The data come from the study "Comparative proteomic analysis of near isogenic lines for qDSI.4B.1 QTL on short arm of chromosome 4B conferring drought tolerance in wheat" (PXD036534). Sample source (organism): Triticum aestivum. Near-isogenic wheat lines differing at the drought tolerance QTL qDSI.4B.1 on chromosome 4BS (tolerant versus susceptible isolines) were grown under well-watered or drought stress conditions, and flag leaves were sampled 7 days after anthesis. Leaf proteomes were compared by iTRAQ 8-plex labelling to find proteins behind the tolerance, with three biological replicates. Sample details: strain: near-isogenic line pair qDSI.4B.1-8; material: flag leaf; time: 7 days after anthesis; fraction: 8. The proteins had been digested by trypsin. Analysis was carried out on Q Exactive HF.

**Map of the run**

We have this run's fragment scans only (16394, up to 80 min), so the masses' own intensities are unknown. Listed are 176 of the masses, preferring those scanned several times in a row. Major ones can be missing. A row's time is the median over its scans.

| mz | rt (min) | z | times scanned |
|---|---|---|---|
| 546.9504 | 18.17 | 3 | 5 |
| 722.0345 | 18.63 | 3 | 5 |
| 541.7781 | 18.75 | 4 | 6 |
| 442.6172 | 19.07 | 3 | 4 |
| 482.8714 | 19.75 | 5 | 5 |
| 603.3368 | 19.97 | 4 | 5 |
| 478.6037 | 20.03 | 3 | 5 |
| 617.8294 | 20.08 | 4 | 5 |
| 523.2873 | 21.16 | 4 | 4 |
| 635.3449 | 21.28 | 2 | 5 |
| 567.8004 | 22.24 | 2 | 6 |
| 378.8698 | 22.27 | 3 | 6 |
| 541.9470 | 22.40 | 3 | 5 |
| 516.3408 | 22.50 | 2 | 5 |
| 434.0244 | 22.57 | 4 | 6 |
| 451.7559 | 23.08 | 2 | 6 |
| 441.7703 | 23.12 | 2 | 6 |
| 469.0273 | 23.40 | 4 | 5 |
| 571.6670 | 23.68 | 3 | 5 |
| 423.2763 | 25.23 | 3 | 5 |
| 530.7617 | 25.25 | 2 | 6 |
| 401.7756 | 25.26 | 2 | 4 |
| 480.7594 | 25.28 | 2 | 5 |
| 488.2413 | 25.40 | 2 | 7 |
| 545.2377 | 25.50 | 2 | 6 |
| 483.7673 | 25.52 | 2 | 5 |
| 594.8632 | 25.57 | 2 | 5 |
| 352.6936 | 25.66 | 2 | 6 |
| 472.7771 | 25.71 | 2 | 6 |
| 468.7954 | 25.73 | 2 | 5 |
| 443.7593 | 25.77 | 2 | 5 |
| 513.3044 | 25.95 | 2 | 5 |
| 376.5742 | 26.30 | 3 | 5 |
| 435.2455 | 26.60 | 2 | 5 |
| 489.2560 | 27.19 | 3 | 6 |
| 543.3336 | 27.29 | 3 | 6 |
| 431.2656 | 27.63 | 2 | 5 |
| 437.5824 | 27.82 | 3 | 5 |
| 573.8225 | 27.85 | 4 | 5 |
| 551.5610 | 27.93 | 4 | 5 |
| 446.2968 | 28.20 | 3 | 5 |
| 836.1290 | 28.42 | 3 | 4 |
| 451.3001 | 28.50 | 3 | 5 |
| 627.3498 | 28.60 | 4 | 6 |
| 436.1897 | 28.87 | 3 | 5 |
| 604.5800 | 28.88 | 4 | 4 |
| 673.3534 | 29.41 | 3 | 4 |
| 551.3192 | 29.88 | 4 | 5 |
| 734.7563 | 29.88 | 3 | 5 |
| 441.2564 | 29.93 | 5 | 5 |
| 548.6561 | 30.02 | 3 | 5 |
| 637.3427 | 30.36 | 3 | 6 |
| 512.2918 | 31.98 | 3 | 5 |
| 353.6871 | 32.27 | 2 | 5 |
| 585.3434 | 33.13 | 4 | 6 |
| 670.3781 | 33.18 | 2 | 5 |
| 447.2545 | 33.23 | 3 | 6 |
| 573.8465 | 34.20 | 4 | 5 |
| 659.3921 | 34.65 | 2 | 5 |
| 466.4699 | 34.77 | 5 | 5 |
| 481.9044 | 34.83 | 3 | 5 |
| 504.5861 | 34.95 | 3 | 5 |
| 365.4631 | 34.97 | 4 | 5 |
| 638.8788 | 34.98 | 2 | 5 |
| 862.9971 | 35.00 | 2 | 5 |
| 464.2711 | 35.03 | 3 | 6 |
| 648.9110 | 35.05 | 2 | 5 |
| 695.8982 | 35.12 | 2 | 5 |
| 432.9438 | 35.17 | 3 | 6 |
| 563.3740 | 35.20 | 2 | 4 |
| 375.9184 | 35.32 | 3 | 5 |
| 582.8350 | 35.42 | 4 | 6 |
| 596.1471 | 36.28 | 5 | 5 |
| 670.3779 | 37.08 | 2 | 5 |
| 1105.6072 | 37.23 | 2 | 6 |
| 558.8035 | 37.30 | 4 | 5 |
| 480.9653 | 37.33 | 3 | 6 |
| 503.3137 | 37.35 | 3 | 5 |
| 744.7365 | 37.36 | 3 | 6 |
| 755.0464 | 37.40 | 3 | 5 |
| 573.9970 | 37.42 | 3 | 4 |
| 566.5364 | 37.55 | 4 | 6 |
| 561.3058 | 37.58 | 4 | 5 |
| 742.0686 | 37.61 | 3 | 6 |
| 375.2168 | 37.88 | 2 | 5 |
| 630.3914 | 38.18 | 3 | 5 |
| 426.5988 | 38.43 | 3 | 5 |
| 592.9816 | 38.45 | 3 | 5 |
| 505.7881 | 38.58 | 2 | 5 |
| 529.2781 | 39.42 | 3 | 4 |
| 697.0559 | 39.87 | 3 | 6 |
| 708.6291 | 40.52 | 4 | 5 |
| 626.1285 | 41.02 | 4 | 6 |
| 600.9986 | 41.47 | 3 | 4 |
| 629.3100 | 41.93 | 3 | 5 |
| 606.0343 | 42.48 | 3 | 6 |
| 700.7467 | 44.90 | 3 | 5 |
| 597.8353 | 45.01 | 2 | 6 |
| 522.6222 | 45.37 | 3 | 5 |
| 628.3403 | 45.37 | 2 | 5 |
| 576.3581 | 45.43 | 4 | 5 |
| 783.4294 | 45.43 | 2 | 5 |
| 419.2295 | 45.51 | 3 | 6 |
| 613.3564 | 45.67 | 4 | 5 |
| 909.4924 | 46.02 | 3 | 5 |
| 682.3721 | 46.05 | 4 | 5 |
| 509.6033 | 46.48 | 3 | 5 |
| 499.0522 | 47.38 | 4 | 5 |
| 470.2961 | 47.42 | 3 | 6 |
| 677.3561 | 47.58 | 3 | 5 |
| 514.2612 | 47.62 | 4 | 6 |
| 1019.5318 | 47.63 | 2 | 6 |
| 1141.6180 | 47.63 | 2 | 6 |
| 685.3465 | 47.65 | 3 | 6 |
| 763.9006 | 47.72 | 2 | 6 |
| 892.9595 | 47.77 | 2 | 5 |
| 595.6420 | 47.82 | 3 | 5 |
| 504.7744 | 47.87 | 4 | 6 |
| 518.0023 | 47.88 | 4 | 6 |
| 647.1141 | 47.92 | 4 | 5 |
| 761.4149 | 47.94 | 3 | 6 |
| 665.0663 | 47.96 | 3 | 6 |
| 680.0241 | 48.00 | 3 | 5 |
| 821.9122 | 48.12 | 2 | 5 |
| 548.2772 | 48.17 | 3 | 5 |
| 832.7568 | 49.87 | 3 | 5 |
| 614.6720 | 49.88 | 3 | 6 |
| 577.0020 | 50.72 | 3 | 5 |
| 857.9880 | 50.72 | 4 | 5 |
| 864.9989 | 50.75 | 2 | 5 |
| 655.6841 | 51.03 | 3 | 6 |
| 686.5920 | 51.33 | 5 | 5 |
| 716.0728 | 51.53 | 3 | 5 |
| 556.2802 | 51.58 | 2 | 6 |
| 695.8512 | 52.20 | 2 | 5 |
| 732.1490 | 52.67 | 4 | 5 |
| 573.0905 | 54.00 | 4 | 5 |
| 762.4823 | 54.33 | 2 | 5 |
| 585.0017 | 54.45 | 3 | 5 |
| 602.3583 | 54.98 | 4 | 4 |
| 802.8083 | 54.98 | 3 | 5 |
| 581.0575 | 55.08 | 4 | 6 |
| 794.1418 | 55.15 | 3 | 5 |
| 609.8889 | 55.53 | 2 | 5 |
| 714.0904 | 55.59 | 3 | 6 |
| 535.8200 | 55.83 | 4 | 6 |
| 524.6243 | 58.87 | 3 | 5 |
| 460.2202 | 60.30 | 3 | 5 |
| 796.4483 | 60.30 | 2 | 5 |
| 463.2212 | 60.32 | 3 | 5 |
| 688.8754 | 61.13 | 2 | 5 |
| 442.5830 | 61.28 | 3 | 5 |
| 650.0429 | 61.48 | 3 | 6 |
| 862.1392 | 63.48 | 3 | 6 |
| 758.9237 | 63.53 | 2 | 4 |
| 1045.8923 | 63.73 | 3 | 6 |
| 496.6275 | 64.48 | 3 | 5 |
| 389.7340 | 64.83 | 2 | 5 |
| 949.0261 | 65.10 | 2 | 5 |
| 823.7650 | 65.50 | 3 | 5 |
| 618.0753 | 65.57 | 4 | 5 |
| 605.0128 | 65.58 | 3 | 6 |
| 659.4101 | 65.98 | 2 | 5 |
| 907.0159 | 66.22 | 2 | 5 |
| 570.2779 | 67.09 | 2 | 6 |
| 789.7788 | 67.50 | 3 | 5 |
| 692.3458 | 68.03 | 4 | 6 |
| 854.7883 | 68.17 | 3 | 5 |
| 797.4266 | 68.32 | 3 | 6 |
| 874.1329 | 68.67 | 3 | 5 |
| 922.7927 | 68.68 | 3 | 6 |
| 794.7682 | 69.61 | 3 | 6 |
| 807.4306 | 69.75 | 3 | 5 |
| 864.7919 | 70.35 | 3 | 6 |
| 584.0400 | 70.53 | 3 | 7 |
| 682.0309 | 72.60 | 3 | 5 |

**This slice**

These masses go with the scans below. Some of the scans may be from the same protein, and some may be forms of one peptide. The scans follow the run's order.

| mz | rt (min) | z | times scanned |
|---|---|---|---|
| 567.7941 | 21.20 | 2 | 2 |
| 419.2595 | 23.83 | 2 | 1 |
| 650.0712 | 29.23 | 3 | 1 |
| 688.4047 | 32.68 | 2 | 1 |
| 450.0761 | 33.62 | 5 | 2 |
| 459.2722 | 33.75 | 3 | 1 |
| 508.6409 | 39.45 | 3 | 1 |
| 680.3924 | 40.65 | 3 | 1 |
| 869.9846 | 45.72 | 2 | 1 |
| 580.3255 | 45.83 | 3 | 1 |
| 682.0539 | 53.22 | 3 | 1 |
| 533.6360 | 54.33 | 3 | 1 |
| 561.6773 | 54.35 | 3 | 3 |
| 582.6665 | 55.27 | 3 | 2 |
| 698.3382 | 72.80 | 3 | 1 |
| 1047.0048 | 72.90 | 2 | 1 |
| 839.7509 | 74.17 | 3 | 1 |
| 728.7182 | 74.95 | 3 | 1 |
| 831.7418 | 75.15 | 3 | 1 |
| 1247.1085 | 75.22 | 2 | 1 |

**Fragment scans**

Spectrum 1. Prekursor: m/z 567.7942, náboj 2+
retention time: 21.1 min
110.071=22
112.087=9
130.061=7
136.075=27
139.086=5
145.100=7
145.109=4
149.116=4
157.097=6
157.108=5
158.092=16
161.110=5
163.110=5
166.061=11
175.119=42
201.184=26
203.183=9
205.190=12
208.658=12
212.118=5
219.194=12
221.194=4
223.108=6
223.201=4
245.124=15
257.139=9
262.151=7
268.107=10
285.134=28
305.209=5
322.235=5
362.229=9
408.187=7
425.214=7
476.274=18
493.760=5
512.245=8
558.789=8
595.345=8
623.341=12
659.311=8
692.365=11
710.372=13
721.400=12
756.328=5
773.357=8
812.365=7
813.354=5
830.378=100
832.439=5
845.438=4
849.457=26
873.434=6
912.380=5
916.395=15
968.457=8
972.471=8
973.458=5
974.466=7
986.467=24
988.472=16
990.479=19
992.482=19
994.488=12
Hits:
1) (itraq8)-GNFSYSR: near certain, 99%
From: Uncharacterized protein (CFC21_016397, A0A3B6AV46)
Explained peaks:
175.119: y1
262.151: y2
425.214: y3
512.245: y4
659.311: y5
773.357: y6
362.229: b1
476.274: b2
623.341: b3
710.372: b4
873.434: b5
157.108: y1-H2O
158.092: y1-NH3
245.124: y2-NH3
408.187: y3-NH3
756.328: y6-NH3
692.365: b4-H2O
595.345: a3
845.438: a5
558.789: precursor-H2O(2+)
112.087: R-NH3 immonium
136.075: Y immonium
305.209: tag ion

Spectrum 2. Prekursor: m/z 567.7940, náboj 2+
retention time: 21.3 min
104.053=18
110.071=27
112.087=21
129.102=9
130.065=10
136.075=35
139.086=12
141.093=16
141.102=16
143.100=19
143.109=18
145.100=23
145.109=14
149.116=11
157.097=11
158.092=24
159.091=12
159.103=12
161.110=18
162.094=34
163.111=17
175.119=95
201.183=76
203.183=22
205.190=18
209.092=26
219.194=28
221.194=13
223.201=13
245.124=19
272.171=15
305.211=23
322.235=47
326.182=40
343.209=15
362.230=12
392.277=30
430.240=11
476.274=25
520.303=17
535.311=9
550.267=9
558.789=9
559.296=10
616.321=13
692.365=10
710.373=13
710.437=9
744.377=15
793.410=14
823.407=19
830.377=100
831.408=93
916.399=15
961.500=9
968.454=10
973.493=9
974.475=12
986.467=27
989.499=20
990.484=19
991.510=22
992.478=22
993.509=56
Same precursor as scan 1 and at about the same time. Shared peaks include that scan's b1, b2, b4 and y1.
Hits:
1) (itraq8)-GNFSYSR: very likely, 95%
From: Uncharacterized protein (CFC21_016397, A0A3B6AV46)
Explained peaks:
175.119: y1
362.230: b1
476.274: b2
710.373: b4
158.092: y1-NH3
245.124: y2-NH3
692.365: b4-H2O
558.789: precursor-H2O(2+)
112.087: R-NH3 immonium
136.075: Y immonium
305.211: tag ion
559.296: precursor-H2O(2+) isotope
Probable second peptide in the scan: (itraq8)-SQWSPAR [z=2] - y3 343.209, y4 430.240, b2 520.303, y5 616.321, y6 744.377, b4 793.410, b6 961.500

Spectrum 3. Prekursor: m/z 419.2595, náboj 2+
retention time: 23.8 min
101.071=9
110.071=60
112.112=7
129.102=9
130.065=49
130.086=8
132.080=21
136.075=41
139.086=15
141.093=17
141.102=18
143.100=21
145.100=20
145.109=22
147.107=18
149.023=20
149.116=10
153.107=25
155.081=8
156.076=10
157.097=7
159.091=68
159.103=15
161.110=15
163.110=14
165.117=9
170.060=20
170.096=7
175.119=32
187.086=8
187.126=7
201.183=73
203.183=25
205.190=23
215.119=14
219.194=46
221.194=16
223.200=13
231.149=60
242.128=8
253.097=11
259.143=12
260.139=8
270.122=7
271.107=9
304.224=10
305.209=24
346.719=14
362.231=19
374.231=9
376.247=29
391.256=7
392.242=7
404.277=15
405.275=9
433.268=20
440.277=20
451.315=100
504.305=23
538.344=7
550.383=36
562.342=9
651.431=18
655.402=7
Hits: no peptide assigned

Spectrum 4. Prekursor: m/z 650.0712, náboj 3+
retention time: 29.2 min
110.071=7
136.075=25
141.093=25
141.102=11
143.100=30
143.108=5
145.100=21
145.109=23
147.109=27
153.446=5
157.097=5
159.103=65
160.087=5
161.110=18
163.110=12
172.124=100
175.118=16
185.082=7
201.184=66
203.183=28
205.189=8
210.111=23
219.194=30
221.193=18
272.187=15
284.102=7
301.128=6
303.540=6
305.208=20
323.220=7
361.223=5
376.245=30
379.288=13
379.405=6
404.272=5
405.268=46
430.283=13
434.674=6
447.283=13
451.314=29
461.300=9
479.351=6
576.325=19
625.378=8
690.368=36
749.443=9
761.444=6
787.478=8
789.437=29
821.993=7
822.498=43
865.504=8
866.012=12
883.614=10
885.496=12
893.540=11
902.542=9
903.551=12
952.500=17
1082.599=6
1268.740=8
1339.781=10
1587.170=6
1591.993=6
Hits:
1) (itraq8)-AAENVYIK(itraq8)K(itraq8): near certain, 99%
From: Uncharacterized protein (CFC21_056018, A0A9R1GH82)
Explained peaks:
451.314: y1
883.614: y2
376.245: b1
447.283: b2
576.325: b3
690.368: b4
789.437: b5
952.500: b6
749.443: b8(2+)
761.444: a5
136.075: Y immonium
305.208: tag ion

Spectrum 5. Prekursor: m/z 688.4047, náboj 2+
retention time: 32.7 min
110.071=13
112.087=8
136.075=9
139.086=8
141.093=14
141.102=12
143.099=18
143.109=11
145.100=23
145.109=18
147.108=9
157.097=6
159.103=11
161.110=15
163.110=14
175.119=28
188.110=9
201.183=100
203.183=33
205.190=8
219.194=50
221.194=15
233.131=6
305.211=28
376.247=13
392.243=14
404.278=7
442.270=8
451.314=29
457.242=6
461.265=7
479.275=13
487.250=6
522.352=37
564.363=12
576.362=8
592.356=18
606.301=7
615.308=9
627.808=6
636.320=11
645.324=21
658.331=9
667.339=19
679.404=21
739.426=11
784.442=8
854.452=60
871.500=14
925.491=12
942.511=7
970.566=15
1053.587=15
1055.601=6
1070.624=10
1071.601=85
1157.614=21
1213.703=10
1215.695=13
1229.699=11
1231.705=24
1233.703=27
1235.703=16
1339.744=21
Hits:
1) (itraq8)-SSIFDAK(itraq8): near certain, 99%
From: Glyceraldehyde-3-phosphate dehydrogenase (GAPC6, A0A3B6PM88)
Explained peaks:
451.314: y1
522.352: y2
784.442: y4
392.243: b1
479.275: b2
592.356: b3
739.426: b4
854.452: b5
925.491: b6
461.265: b2-H2O
564.363: a3
305.211: tag ion

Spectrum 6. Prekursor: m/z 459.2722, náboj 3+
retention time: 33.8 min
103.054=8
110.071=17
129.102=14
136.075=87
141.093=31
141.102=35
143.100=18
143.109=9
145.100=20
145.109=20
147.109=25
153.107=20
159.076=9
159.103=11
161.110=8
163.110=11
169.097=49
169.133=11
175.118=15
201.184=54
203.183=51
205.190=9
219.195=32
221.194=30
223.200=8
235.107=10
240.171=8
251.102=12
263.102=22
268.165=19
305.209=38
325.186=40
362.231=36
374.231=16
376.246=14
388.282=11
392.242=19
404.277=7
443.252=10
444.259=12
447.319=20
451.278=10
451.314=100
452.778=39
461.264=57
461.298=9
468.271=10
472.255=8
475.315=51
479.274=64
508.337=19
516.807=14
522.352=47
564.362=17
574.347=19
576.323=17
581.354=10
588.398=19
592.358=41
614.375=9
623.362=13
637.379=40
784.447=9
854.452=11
The same neutral mass as scan 5, in a different charge state. The peaks in common include scan 5's b1, b2, b3, b5, y1, y2 and y4.
Hits:
1) (itraq8)-SSIFDAK(itraq8): near certain, 99%
From: Glyceraldehyde-3-phosphate dehydrogenase (GAPC6, A0A3B6PM88)
Explained peaks:
451.314: y1
522.352: y2
637.379: y3
784.447: y4
392.242: b1
479.274: b2
592.358: b3
854.452: b5
461.264: b2-H2O
574.347: b3-H2O
451.278: a2
564.362: a3
305.209: tag ion

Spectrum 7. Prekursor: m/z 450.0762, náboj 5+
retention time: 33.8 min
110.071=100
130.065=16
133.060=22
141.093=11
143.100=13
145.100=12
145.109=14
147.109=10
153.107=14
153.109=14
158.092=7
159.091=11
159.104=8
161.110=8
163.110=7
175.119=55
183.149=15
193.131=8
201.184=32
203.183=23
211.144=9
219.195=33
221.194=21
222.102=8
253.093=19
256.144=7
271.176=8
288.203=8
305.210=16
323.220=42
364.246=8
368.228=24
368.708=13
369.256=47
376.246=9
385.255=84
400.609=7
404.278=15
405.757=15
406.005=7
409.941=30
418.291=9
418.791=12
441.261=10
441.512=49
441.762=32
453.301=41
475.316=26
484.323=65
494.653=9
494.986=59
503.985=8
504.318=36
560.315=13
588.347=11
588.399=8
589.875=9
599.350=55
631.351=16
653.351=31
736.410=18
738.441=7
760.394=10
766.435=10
Hits: none found

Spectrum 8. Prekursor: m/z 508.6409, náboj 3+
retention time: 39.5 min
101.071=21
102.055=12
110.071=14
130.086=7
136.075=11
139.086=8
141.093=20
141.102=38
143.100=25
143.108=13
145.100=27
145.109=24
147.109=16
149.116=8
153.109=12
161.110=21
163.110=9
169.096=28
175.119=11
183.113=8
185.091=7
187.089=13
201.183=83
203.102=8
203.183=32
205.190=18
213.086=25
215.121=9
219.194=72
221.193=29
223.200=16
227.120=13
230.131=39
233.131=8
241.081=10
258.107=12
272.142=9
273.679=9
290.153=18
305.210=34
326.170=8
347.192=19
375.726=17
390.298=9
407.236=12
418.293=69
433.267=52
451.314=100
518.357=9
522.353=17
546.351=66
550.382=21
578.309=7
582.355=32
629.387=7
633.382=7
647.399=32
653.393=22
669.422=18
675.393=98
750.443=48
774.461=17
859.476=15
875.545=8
Hits:
1) (itraq8)-IQEVPAMK(itraq8): near certain, 99%
From: Large ribosomal subunit protein uL15/eL18 domain-containing protein (LOC606337, A0A3B5ZQE8)
Explained peaks:
451.314: y1
582.355: y2
653.393: y3
750.443: y4
375.726: y4(2+)
418.293: b1
546.351: b2
675.393: b3
774.461: b4
390.298: a1
518.357: a2
647.399: a3
326.170: int. EVP
101.071: Q immonium
102.055: E immonium
305.210: tag ion

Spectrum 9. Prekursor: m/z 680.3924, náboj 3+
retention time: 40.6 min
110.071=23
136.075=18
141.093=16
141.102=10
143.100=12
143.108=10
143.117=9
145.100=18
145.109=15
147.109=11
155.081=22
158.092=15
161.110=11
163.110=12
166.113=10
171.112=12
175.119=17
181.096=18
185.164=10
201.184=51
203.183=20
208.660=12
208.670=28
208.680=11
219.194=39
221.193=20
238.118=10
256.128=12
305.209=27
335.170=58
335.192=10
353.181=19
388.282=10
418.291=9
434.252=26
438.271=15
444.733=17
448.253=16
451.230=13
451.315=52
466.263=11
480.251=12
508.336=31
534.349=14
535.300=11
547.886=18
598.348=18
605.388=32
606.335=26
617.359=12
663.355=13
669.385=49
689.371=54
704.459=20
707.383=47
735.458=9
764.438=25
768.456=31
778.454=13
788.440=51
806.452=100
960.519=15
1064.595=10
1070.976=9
Hits:
1) (itraq8)-ETATVPGPTIVAM(ox)K(itraq8): near certain, 99%
From: Plastocyanin-like domain-containing protein (LOC123076872, A0A3B6GM05)
Explained peaks:
451.315: y1
598.348: y2
669.385: y3
768.456: y4
617.359: y9(2+)
434.252: b1
535.300: b2
606.335: b3
707.383: b4
806.452: b5
960.519: b7
534.349: y2-CH4SO
605.388: y3-CH4SO
704.459: y4-CH4SO
689.371: b4-H2O
788.440: b5-H2O
778.454: a5
238.118: int. GPT-H2O
256.128: int. GPT
353.181: int. PGPT
466.263: int. PGPTI
305.209: tag ion

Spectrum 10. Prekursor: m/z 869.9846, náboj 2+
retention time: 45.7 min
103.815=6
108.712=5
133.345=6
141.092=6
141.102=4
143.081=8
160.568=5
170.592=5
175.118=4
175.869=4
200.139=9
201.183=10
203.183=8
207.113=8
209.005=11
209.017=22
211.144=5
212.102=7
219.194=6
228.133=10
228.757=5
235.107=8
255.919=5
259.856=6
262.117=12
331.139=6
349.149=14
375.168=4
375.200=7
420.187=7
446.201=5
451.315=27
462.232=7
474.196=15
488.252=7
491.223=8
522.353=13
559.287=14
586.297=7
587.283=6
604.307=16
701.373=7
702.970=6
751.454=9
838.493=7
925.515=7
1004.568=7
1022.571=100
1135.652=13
Hits:
1) AASFNIIPSSTGAAK(itraq8): near certain, 99%
From: Glyceraldehyde-3-phosphate dehydrogenase (GAPC6, A0A3B6PM88)
Explained peaks:
451.315: y1
522.353: y2
751.454: y5
838.493: y6
925.515: y7
1022.571: y8
1135.652: y9
143.081: b2
491.223: b5
604.307: b6
1004.568: y8-H2O
212.102: b3-H2O
474.196: b5-NH3
586.297: b6-H2O
587.283: b6-NH3
200.139: int. NI-CO
207.113: int. SF-CO
211.144: int. IP
228.133: int. NI
235.107: int. SF
262.117: int. FN
331.139: int. SFN-H2O
349.149: int. SFN
375.200: int. FNI
420.187: int. ASFN
462.232: int. SFNI

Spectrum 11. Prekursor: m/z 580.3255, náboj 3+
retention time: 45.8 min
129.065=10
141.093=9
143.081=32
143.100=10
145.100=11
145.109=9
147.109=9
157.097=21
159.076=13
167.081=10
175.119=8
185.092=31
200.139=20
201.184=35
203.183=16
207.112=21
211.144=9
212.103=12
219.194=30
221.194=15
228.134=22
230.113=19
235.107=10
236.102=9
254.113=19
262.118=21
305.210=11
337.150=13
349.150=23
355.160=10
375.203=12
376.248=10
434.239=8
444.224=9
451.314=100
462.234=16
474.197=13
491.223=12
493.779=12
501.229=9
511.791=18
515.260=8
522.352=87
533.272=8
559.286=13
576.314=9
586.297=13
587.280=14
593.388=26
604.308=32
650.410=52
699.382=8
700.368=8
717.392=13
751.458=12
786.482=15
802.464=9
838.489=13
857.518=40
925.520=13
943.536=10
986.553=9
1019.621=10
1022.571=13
Same neutral mass as scan 10, in a different charge state and at about the same time. The peaks in common include scan 10's b5, b6, y1, y2, y5, y6, y7 and y8.
Hits:
1) AASFNIIPSSTGAAK(itraq8): near certain, 99%
From: Glyceraldehyde-3-phosphate dehydrogenase (GAPC6, A0A3B6PM88)
Explained peaks:
451.314: y1
522.352: y2
593.388: y3
650.410: y4
751.458: y5
838.489: y6
925.520: y7
1022.571: y8
511.791: y8(2+)
143.081: b2
230.113: b3
491.223: b5
604.308: b6
717.392: b7
212.103: b3-H2O
474.197: b5-NH3
586.297: b6-H2O
587.280: b6-NH3
699.382: b7-H2O
700.368: b7-NH3
576.314: a6
129.065: int. GA
157.097: int. PS-CO
159.076: int. AS
167.081: int. PS-H2O
185.092: int. PS
200.139: int. NI-CO
207.112: int. SF-CO
211.144: int. IP
228.134: int. NI
235.107: int. SF
262.118: int. FN
349.150: int. SFN
375.203: int. FNI
462.234: int. SFNI
501.229: int. PSSTGA
305.210: tag ion

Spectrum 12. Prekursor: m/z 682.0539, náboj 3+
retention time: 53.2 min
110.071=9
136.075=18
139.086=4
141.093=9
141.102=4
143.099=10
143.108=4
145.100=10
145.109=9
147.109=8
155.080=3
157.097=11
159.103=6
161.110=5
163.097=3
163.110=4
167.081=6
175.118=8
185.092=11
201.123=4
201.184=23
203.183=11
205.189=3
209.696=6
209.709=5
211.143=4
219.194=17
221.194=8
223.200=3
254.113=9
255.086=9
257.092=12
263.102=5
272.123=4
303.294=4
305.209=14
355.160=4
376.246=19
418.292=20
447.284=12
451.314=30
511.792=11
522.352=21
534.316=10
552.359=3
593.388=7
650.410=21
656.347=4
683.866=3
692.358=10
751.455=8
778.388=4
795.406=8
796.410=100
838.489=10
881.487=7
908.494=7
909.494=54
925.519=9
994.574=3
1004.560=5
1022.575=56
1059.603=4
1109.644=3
Compared with scan 11, the neutral mass is about 305.19 Da heavier. Shared peaks include that scan's y1, y2, y3, y4, y5, y6, y7 and y8(2+). Moved by the same mass: scan 11's b5 to 796.410, b6 to 909.494, b7 to 1022.575.
Hits:
1) (itraq8)-AASFN(deam)IIPSSTGAAK(itraq8): near certain, 98%
From: Glyceraldehyde-3-phosphate dehydrogenase (GAPC6, A0A3B6PM88)
Explained peaks:
451.314: y1
522.352: y2
593.388: y3
650.410: y4
751.455: y5
838.489: y6
925.519: y7
511.792: y8(2+)
376.246: b1
447.284: b2
534.316: b3
796.410: b5
909.494: b6
1022.575: b7
908.494: y7-NH3
1004.560: b7-H2O
994.574: a7
157.097: int. PS-CO
167.081: int. PS-H2O
185.092: int. PS
211.143: int. IP
254.113: int. PSS-H2O
263.102: int. FN(deam)
272.123: int. PSS
305.209: tag ion

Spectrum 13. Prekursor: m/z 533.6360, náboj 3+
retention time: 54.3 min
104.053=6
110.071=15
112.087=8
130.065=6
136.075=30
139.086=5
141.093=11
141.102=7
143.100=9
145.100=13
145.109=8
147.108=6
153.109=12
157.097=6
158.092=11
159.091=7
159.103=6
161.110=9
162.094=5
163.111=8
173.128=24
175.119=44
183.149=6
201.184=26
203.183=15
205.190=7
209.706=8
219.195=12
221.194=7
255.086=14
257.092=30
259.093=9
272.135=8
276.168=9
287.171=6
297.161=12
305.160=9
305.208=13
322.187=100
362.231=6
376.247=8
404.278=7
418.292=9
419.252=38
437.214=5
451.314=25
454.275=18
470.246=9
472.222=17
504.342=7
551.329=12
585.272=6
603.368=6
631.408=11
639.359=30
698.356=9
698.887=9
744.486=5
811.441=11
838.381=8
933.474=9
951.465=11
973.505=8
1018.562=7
Hits:
1) (itraq8)-NLVLFDRDFR: near certain, 99%
From: Plastocyanin-like domain-containing protein (LOC123076872, A0A3B6GM05)
Explained peaks:
175.119: y1
322.187: y2
437.214: y3
297.161: y4(2+)
419.252: b1
631.408: b3
744.486: b4
639.359: b8(2+)
158.092: y1-NH3
305.160: y2-NH3
838.381: y6-NH3
951.465: y7-NH3
504.342: a2
112.087: R-NH3 immonium

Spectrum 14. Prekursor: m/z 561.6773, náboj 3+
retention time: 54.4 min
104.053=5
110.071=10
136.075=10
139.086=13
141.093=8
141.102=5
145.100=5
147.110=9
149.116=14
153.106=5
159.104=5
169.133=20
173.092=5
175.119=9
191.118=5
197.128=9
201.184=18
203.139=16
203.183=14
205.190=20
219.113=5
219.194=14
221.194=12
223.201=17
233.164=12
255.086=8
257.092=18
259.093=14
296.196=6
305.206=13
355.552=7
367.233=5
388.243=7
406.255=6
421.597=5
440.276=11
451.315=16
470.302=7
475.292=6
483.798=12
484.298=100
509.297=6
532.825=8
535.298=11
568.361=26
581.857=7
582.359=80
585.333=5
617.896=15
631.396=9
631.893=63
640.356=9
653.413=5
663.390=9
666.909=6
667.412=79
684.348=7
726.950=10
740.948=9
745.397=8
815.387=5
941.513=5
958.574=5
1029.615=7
Hits: unknown

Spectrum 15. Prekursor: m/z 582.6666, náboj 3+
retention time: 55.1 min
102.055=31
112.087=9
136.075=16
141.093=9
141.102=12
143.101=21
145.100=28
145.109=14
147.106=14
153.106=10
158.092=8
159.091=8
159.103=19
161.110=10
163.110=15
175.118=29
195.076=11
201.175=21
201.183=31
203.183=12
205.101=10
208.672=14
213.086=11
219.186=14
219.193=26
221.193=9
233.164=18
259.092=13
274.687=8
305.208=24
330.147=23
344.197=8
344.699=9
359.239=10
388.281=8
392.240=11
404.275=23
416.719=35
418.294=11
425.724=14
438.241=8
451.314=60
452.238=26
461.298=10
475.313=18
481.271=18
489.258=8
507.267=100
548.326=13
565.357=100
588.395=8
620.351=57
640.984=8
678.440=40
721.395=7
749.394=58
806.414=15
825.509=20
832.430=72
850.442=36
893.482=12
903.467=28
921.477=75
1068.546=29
Hits:
1) (itraq8)-SDLETAFLNK(itraq8): near certain, 99%
From: Plant heme peroxidase family profile domain-containing protein (CFC21_021763, A0A9R1J750)
Explained peaks:
451.314: y1
565.357: y2
678.440: y3
825.509: y4
392.240: b1
507.267: b2
620.351: b3
749.394: b4
850.442: b5
921.477: b6
1068.546: b7
548.326: y2-NH3
489.258: b2-H2O
832.430: b5-H2O
903.467: b6-H2O
721.395: a4
893.482: a6
102.055: E immonium
305.208: tag ion

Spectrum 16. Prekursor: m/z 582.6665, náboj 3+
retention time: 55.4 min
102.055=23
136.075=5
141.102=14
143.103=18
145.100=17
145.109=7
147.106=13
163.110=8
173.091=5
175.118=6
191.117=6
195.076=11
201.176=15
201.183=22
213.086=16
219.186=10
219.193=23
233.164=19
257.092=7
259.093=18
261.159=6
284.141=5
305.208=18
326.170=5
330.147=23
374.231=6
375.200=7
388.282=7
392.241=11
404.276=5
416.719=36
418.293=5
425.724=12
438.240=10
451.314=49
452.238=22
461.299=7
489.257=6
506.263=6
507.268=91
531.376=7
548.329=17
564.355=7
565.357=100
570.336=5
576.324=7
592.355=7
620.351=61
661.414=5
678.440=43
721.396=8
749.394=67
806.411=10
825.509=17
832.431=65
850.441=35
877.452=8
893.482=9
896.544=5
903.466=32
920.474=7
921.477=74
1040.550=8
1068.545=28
The same precursor as scan 15 and at about the same time. The peaks in common include scan 15's b4, b5, b6, b7, y1, y2, y3 and y4.
Hits:
1) (itraq8)-SDLETAFLNK(itraq8): near certain, 99%
From: Plant heme peroxidase family profile domain-containing protein (CFC21_021763, A0A9R1J750)
Explained peaks:
451.314: y1
565.357: y2
678.440: y3
825.509: y4
896.544: y5
392.241: b1
507.268: b2
620.351: b3
749.394: b4
850.441: b5
921.477: b6
1068.545: b7
548.329: y2-NH3
661.414: y3-NH3
489.257: b2-H2O
832.431: b5-H2O
903.466: b6-H2O
592.355: a3
721.396: a4
893.482: a6
1040.550: a7
173.091: int. TA
233.164: int. FL-CO
261.159: int. FL
375.200: int. FLN
102.055: E immonium
305.208: tag ion

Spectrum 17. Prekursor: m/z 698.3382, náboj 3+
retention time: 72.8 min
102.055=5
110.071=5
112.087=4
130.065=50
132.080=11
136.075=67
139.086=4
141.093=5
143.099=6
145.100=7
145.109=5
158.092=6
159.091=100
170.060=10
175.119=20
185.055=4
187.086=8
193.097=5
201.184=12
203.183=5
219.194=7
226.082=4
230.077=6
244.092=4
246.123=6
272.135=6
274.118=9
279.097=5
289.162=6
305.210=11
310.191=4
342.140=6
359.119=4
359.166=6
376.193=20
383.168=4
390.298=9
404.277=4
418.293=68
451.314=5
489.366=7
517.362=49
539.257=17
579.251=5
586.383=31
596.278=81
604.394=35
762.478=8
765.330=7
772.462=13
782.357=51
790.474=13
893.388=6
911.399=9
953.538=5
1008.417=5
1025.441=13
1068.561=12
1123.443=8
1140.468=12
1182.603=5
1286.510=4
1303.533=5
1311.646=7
Hits:
1) (itraq8)-LVSWYDNEWGYSNR: near certain, 99%
From: a variant or close relative of Glyceraldehyde-3-phosphate dehydrogenase (GAPC6, A0A3B6PM88)
Explained peaks:
175.119: y1
289.162: y2
376.193: y3
539.257: y4
596.278: y5
782.357: y6
911.399: y7
1025.441: y8
1140.468: y9
1303.533: y10
418.293: b1
517.362: b2
604.394: b3
790.474: b4
953.538: b5
1068.561: b6
1182.603: b7
1311.646: b8
158.092: y1-NH3
272.135: y2-NH3
359.166: y3-NH3
579.251: y5-NH3
765.330: y6-NH3
383.168: y6-NH3(2+)
893.388: y7-H2O
1008.417: y8-NH3
1123.443: y9-NH3
1286.510: y10-NH3
586.383: b3-H2O
772.462: b4-H2O
390.298: a1
489.366: a2
762.478: a4
226.082: int. NE-H2O
230.077: int. DN
244.092: int. NE
246.123: int. SW-CO
274.118: int. SW
279.097: int. YD
359.119: int. DNE
102.055: E immonium
112.087: R-NH3 immonium
136.075: Y immonium
159.091: W immonium
305.210: tag ion

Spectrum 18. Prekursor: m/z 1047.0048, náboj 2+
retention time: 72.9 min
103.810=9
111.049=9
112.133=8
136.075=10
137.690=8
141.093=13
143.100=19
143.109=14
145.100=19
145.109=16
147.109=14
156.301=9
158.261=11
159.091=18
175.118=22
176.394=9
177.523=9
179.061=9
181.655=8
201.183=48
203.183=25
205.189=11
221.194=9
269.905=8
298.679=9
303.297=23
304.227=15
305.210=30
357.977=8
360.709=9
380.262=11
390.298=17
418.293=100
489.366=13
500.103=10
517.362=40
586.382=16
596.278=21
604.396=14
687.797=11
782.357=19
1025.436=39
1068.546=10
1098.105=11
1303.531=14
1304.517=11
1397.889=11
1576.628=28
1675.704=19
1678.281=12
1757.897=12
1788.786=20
Same neutral mass as scan 17, in a different charge state and at about the same time. Recurring here: that scan's b2, b3, b6, y1, y5, y6, y8 and y10.
Hits:
1) (itraq8)-LVSWYDNEWGYSNR: near certain, 99%
From: a variant or close relative of Glyceraldehyde-3-phosphate dehydrogenase (GAPC6, A0A3B6PM88)
Explained peaks:
175.118: y1
596.278: y5
782.357: y6
1025.436: y8
1303.531: y10
1576.628: y12
1675.704: y13
418.293: b1
517.362: b2
604.396: b3
1068.546: b6
586.382: b3-H2O
390.298: a1
489.366: a2
136.075: Y immonium
159.091: W immonium
305.210: tag ion

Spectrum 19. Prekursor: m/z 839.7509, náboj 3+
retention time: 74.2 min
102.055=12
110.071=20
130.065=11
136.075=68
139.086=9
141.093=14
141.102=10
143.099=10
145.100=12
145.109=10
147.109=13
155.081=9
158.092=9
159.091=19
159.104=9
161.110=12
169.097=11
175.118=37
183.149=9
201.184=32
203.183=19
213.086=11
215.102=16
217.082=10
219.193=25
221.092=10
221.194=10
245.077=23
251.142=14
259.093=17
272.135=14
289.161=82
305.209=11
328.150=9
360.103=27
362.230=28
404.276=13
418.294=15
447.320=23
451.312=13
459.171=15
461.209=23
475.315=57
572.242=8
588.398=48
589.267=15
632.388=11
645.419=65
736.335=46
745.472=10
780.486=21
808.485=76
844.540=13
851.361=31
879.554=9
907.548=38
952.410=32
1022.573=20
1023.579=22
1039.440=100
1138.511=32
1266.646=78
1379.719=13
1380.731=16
Hits:
1) (itraq8)-GILGYVDEDLVSTDFQGDNR: near certain, 99%
From: Glyceraldehyde-3-phosphate dehydrogenase (GAPC6, A0A3B6PM88)
Explained peaks:
175.118: y1
289.161: y2
461.209: y4
589.267: y5
736.335: y6
851.361: y7
952.410: y8
1039.440: y9
1138.511: y10
362.230: b1
475.315: b2
588.398: b3
645.419: b4
808.485: b5
907.548: b6
1022.573: b7
1266.646: b9
1379.719: b10
158.092: y1-NH3
272.135: y2-NH3
572.242: y5-NH3
447.320: a2
780.486: a5
879.554: a6
215.102: int. VD
217.082: int. TD
221.092: int. GY
245.077: int. DE
360.103: int. DED
459.171: int. VDED
102.055: E immonium
136.075: Y immonium
305.209: tag ion
1023.579: b7 isotope
1380.731: b10 isotope

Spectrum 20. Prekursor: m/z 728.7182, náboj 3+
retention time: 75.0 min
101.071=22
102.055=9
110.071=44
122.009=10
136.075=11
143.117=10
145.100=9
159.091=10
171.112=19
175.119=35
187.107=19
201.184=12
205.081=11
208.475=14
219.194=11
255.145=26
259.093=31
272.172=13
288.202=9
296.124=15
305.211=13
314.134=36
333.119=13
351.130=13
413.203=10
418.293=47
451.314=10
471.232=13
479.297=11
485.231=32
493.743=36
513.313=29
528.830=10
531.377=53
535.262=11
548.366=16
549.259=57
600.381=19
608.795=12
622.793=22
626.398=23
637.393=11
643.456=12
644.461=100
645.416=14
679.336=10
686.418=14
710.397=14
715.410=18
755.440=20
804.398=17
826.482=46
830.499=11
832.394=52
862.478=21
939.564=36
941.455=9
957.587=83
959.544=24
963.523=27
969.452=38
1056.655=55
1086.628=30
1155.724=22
Hits:
1) (itraq8)-IINAGGEC(mmts)LTFDQLALR: near certain, 99%
From: Large ribosomal subunit protein uL15/eL18 domain-containing protein (LOC606337, A0A3B5ZQE8)
Explained peaks:
175.119: y1
288.202: y2
600.381: y5
715.410: y6
862.478: y7
963.523: y8
418.293: b1
531.377: b2
645.416: b3
830.499: b6
959.544: b7
101.071: Q immonium
102.055: E immonium
305.211: tag ion

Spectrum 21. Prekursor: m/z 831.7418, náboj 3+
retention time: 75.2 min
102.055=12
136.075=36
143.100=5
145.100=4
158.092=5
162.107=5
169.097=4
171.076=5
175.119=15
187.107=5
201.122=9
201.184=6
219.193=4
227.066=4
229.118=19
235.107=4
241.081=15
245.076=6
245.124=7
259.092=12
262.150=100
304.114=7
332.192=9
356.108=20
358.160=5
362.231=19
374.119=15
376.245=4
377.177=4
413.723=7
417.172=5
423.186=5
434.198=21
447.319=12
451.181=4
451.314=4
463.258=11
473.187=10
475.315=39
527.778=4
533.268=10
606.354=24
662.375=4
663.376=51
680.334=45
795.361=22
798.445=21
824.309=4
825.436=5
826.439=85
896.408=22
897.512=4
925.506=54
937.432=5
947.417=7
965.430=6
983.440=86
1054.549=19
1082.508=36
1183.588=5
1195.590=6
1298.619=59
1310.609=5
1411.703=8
Hits:
1) (itraq8)-GIMGYVEEDLVSTDFVGDSR: near certain, 99%
From: a variant or close relative of Glyceraldehyde-3-phosphate dehydrogenase (GAPC6, A0A3B6PM88)
Explained peaks:
175.119: y1
262.150: y2
377.177: y3
434.198: y4
533.268: y5
680.334: y6
795.361: y7
896.408: y8
983.440: y9
1082.508: y10
1195.590: y11
1310.609: y12
362.231: b1
475.315: b2
606.354: b3
663.376: b4
826.439: b5
925.506: b6
1054.549: b7
1183.588: b8
1298.619: b9
1411.703: b10
158.092: y1-NH3
245.124: y2-NH3
417.172: y4-NH3
965.430: y9-H2O
447.319: a2
798.445: a5
897.512: a6
169.097: int. VS-H2O
187.107: int. VS
201.122: int. VE-CO
227.066: int. ED-H2O
229.118: int. VE
241.081: int. EE-H2O
245.076: int. ED
259.092: int. EE
304.114: int. STD
356.108: int. EED-H2O
358.160: int. VEE
374.119: int. EED
451.181: int. STDF
473.187: int. VEED
102.055: E immonium
136.075: Y immonium

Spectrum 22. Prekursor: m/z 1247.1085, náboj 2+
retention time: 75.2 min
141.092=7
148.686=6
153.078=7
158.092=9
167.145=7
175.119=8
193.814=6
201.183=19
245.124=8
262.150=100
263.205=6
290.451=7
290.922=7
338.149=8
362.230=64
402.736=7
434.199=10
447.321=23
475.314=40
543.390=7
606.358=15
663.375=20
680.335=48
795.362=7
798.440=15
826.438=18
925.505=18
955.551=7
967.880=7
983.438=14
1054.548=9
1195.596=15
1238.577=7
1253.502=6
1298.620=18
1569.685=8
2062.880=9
Same neutral mass as scan 21, in a different charge state and at about the same time. Recurring here: scan 21's b9, y1, y2, y4, y6, y7, y9 and y11.
Hits:
1) (itraq8)-GIMGYVEEDLVSTDFVGDSR: near certain, 99%
From: a variant or close relative of Glyceraldehyde-3-phosphate dehydrogenase (GAPC6, A0A3B6PM88)
Explained peaks:
175.119: y1
262.150: y2
434.199: y4
680.335: y6
795.362: y7
983.438: y9
1195.596: y11
362.230: b1
475.314: b2
606.358: b3
663.375: b4
826.438: b5
925.505: b6
1054.548: b7
1298.620: b9
158.092: y1-NH3
245.124: y2-NH3
447.321: a2
1238.577: precursor-NH3(2+)

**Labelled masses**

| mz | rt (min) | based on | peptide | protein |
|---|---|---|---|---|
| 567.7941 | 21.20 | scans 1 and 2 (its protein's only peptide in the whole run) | (itraq8)-GNFSYSR | Uncharacterized protein (A0A3B6AV46) (rests on one peptide) |
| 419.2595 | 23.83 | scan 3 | unknown | - |
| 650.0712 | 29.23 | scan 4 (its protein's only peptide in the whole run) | (itraq8)-AAENVYIK(itraq8)K(itraq8) | Uncharacterized protein (A0A9R1GH82) (rests on one peptide) |
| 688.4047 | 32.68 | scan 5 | (itraq8)-SSIFDAK(itraq8) | GAPC6 |
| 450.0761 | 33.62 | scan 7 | unknown | - |
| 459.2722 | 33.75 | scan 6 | (itraq8)-SSIFDAK(itraq8) | GAPC6 |
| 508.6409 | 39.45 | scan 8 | (itraq8)-IQEVPAMK(itraq8) | Large ribosomal subunit protein uL15/eL18 domain-containing protein (A0A3B5ZQE8) |
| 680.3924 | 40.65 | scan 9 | (itraq8)-ETATVPGPTIVAM(ox)K(itraq8) | Plastocyanin-like domain-containing protein (A0A3B6GM05) |
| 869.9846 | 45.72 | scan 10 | AASFNIIPSSTGAAK(itraq8) | GAPC6 |
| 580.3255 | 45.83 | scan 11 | AASFNIIPSSTGAAK(itraq8) | GAPC6 |
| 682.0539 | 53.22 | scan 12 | (itraq8)-AASFN(deam)IIPSSTGAAK(itraq8) | GAPC6 |
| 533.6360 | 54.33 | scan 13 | (itraq8)-NLVLFDRDFR | Plastocyanin-like domain-containing protein (A0A3B6GM05) |
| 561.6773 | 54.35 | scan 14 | unknown | - |
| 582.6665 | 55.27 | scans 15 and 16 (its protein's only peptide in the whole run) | (itraq8)-SDLETAFLNK(itraq8) | Plant heme peroxidase family profile domain-containing protein (A0A9R1J750) (rests on one peptide) |
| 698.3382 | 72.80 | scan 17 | (itraq8)-LVSWYDNEWGYSNR | a variant or close relative of GAPC6 |
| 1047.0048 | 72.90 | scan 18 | (itraq8)-LVSWYDNEWGYSNR | a variant or close relative of GAPC6 |
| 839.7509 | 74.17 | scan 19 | (itraq8)-GILGYVDEDLVSTDFQGDNR | GAPC6 |
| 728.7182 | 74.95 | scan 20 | (itraq8)-IINAGGEC(mmts)LTFDQLALR | Large ribosomal subunit protein uL15/eL18 domain-containing protein (A0A3B5ZQE8) |
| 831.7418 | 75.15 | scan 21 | (itraq8)-GIMGYVEEDLVSTDFVGDSR | a variant or close relative of GAPC6 |
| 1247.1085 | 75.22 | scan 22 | (itraq8)-GIMGYVEEDLVSTDFVGDSR | a variant or close relative of GAPC6 |

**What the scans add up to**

- Scans 5, 6, 10, 11, 12, 17, 18, 19, 21 and 22: 5 peptides of Glyceraldehyde-3-phosphate dehydrogenase (GAPC6, A0A3B6PM88) or of its close relatives.
- Scans 8 and 20: 2 peptides of Large ribosomal subunit protein uL15/eL18 domain-containing protein (LOC606337, A0A3B5ZQE8). These scans cover residues 92-99 and 113-129 of its 188 residues.
- Scans 9 and 13: 2 peptides of Plastocyanin-like domain-containing protein (LOC123076872, A0A3B6GM05). These scans cover residues 95-108 and 237-246 of its 627 residues.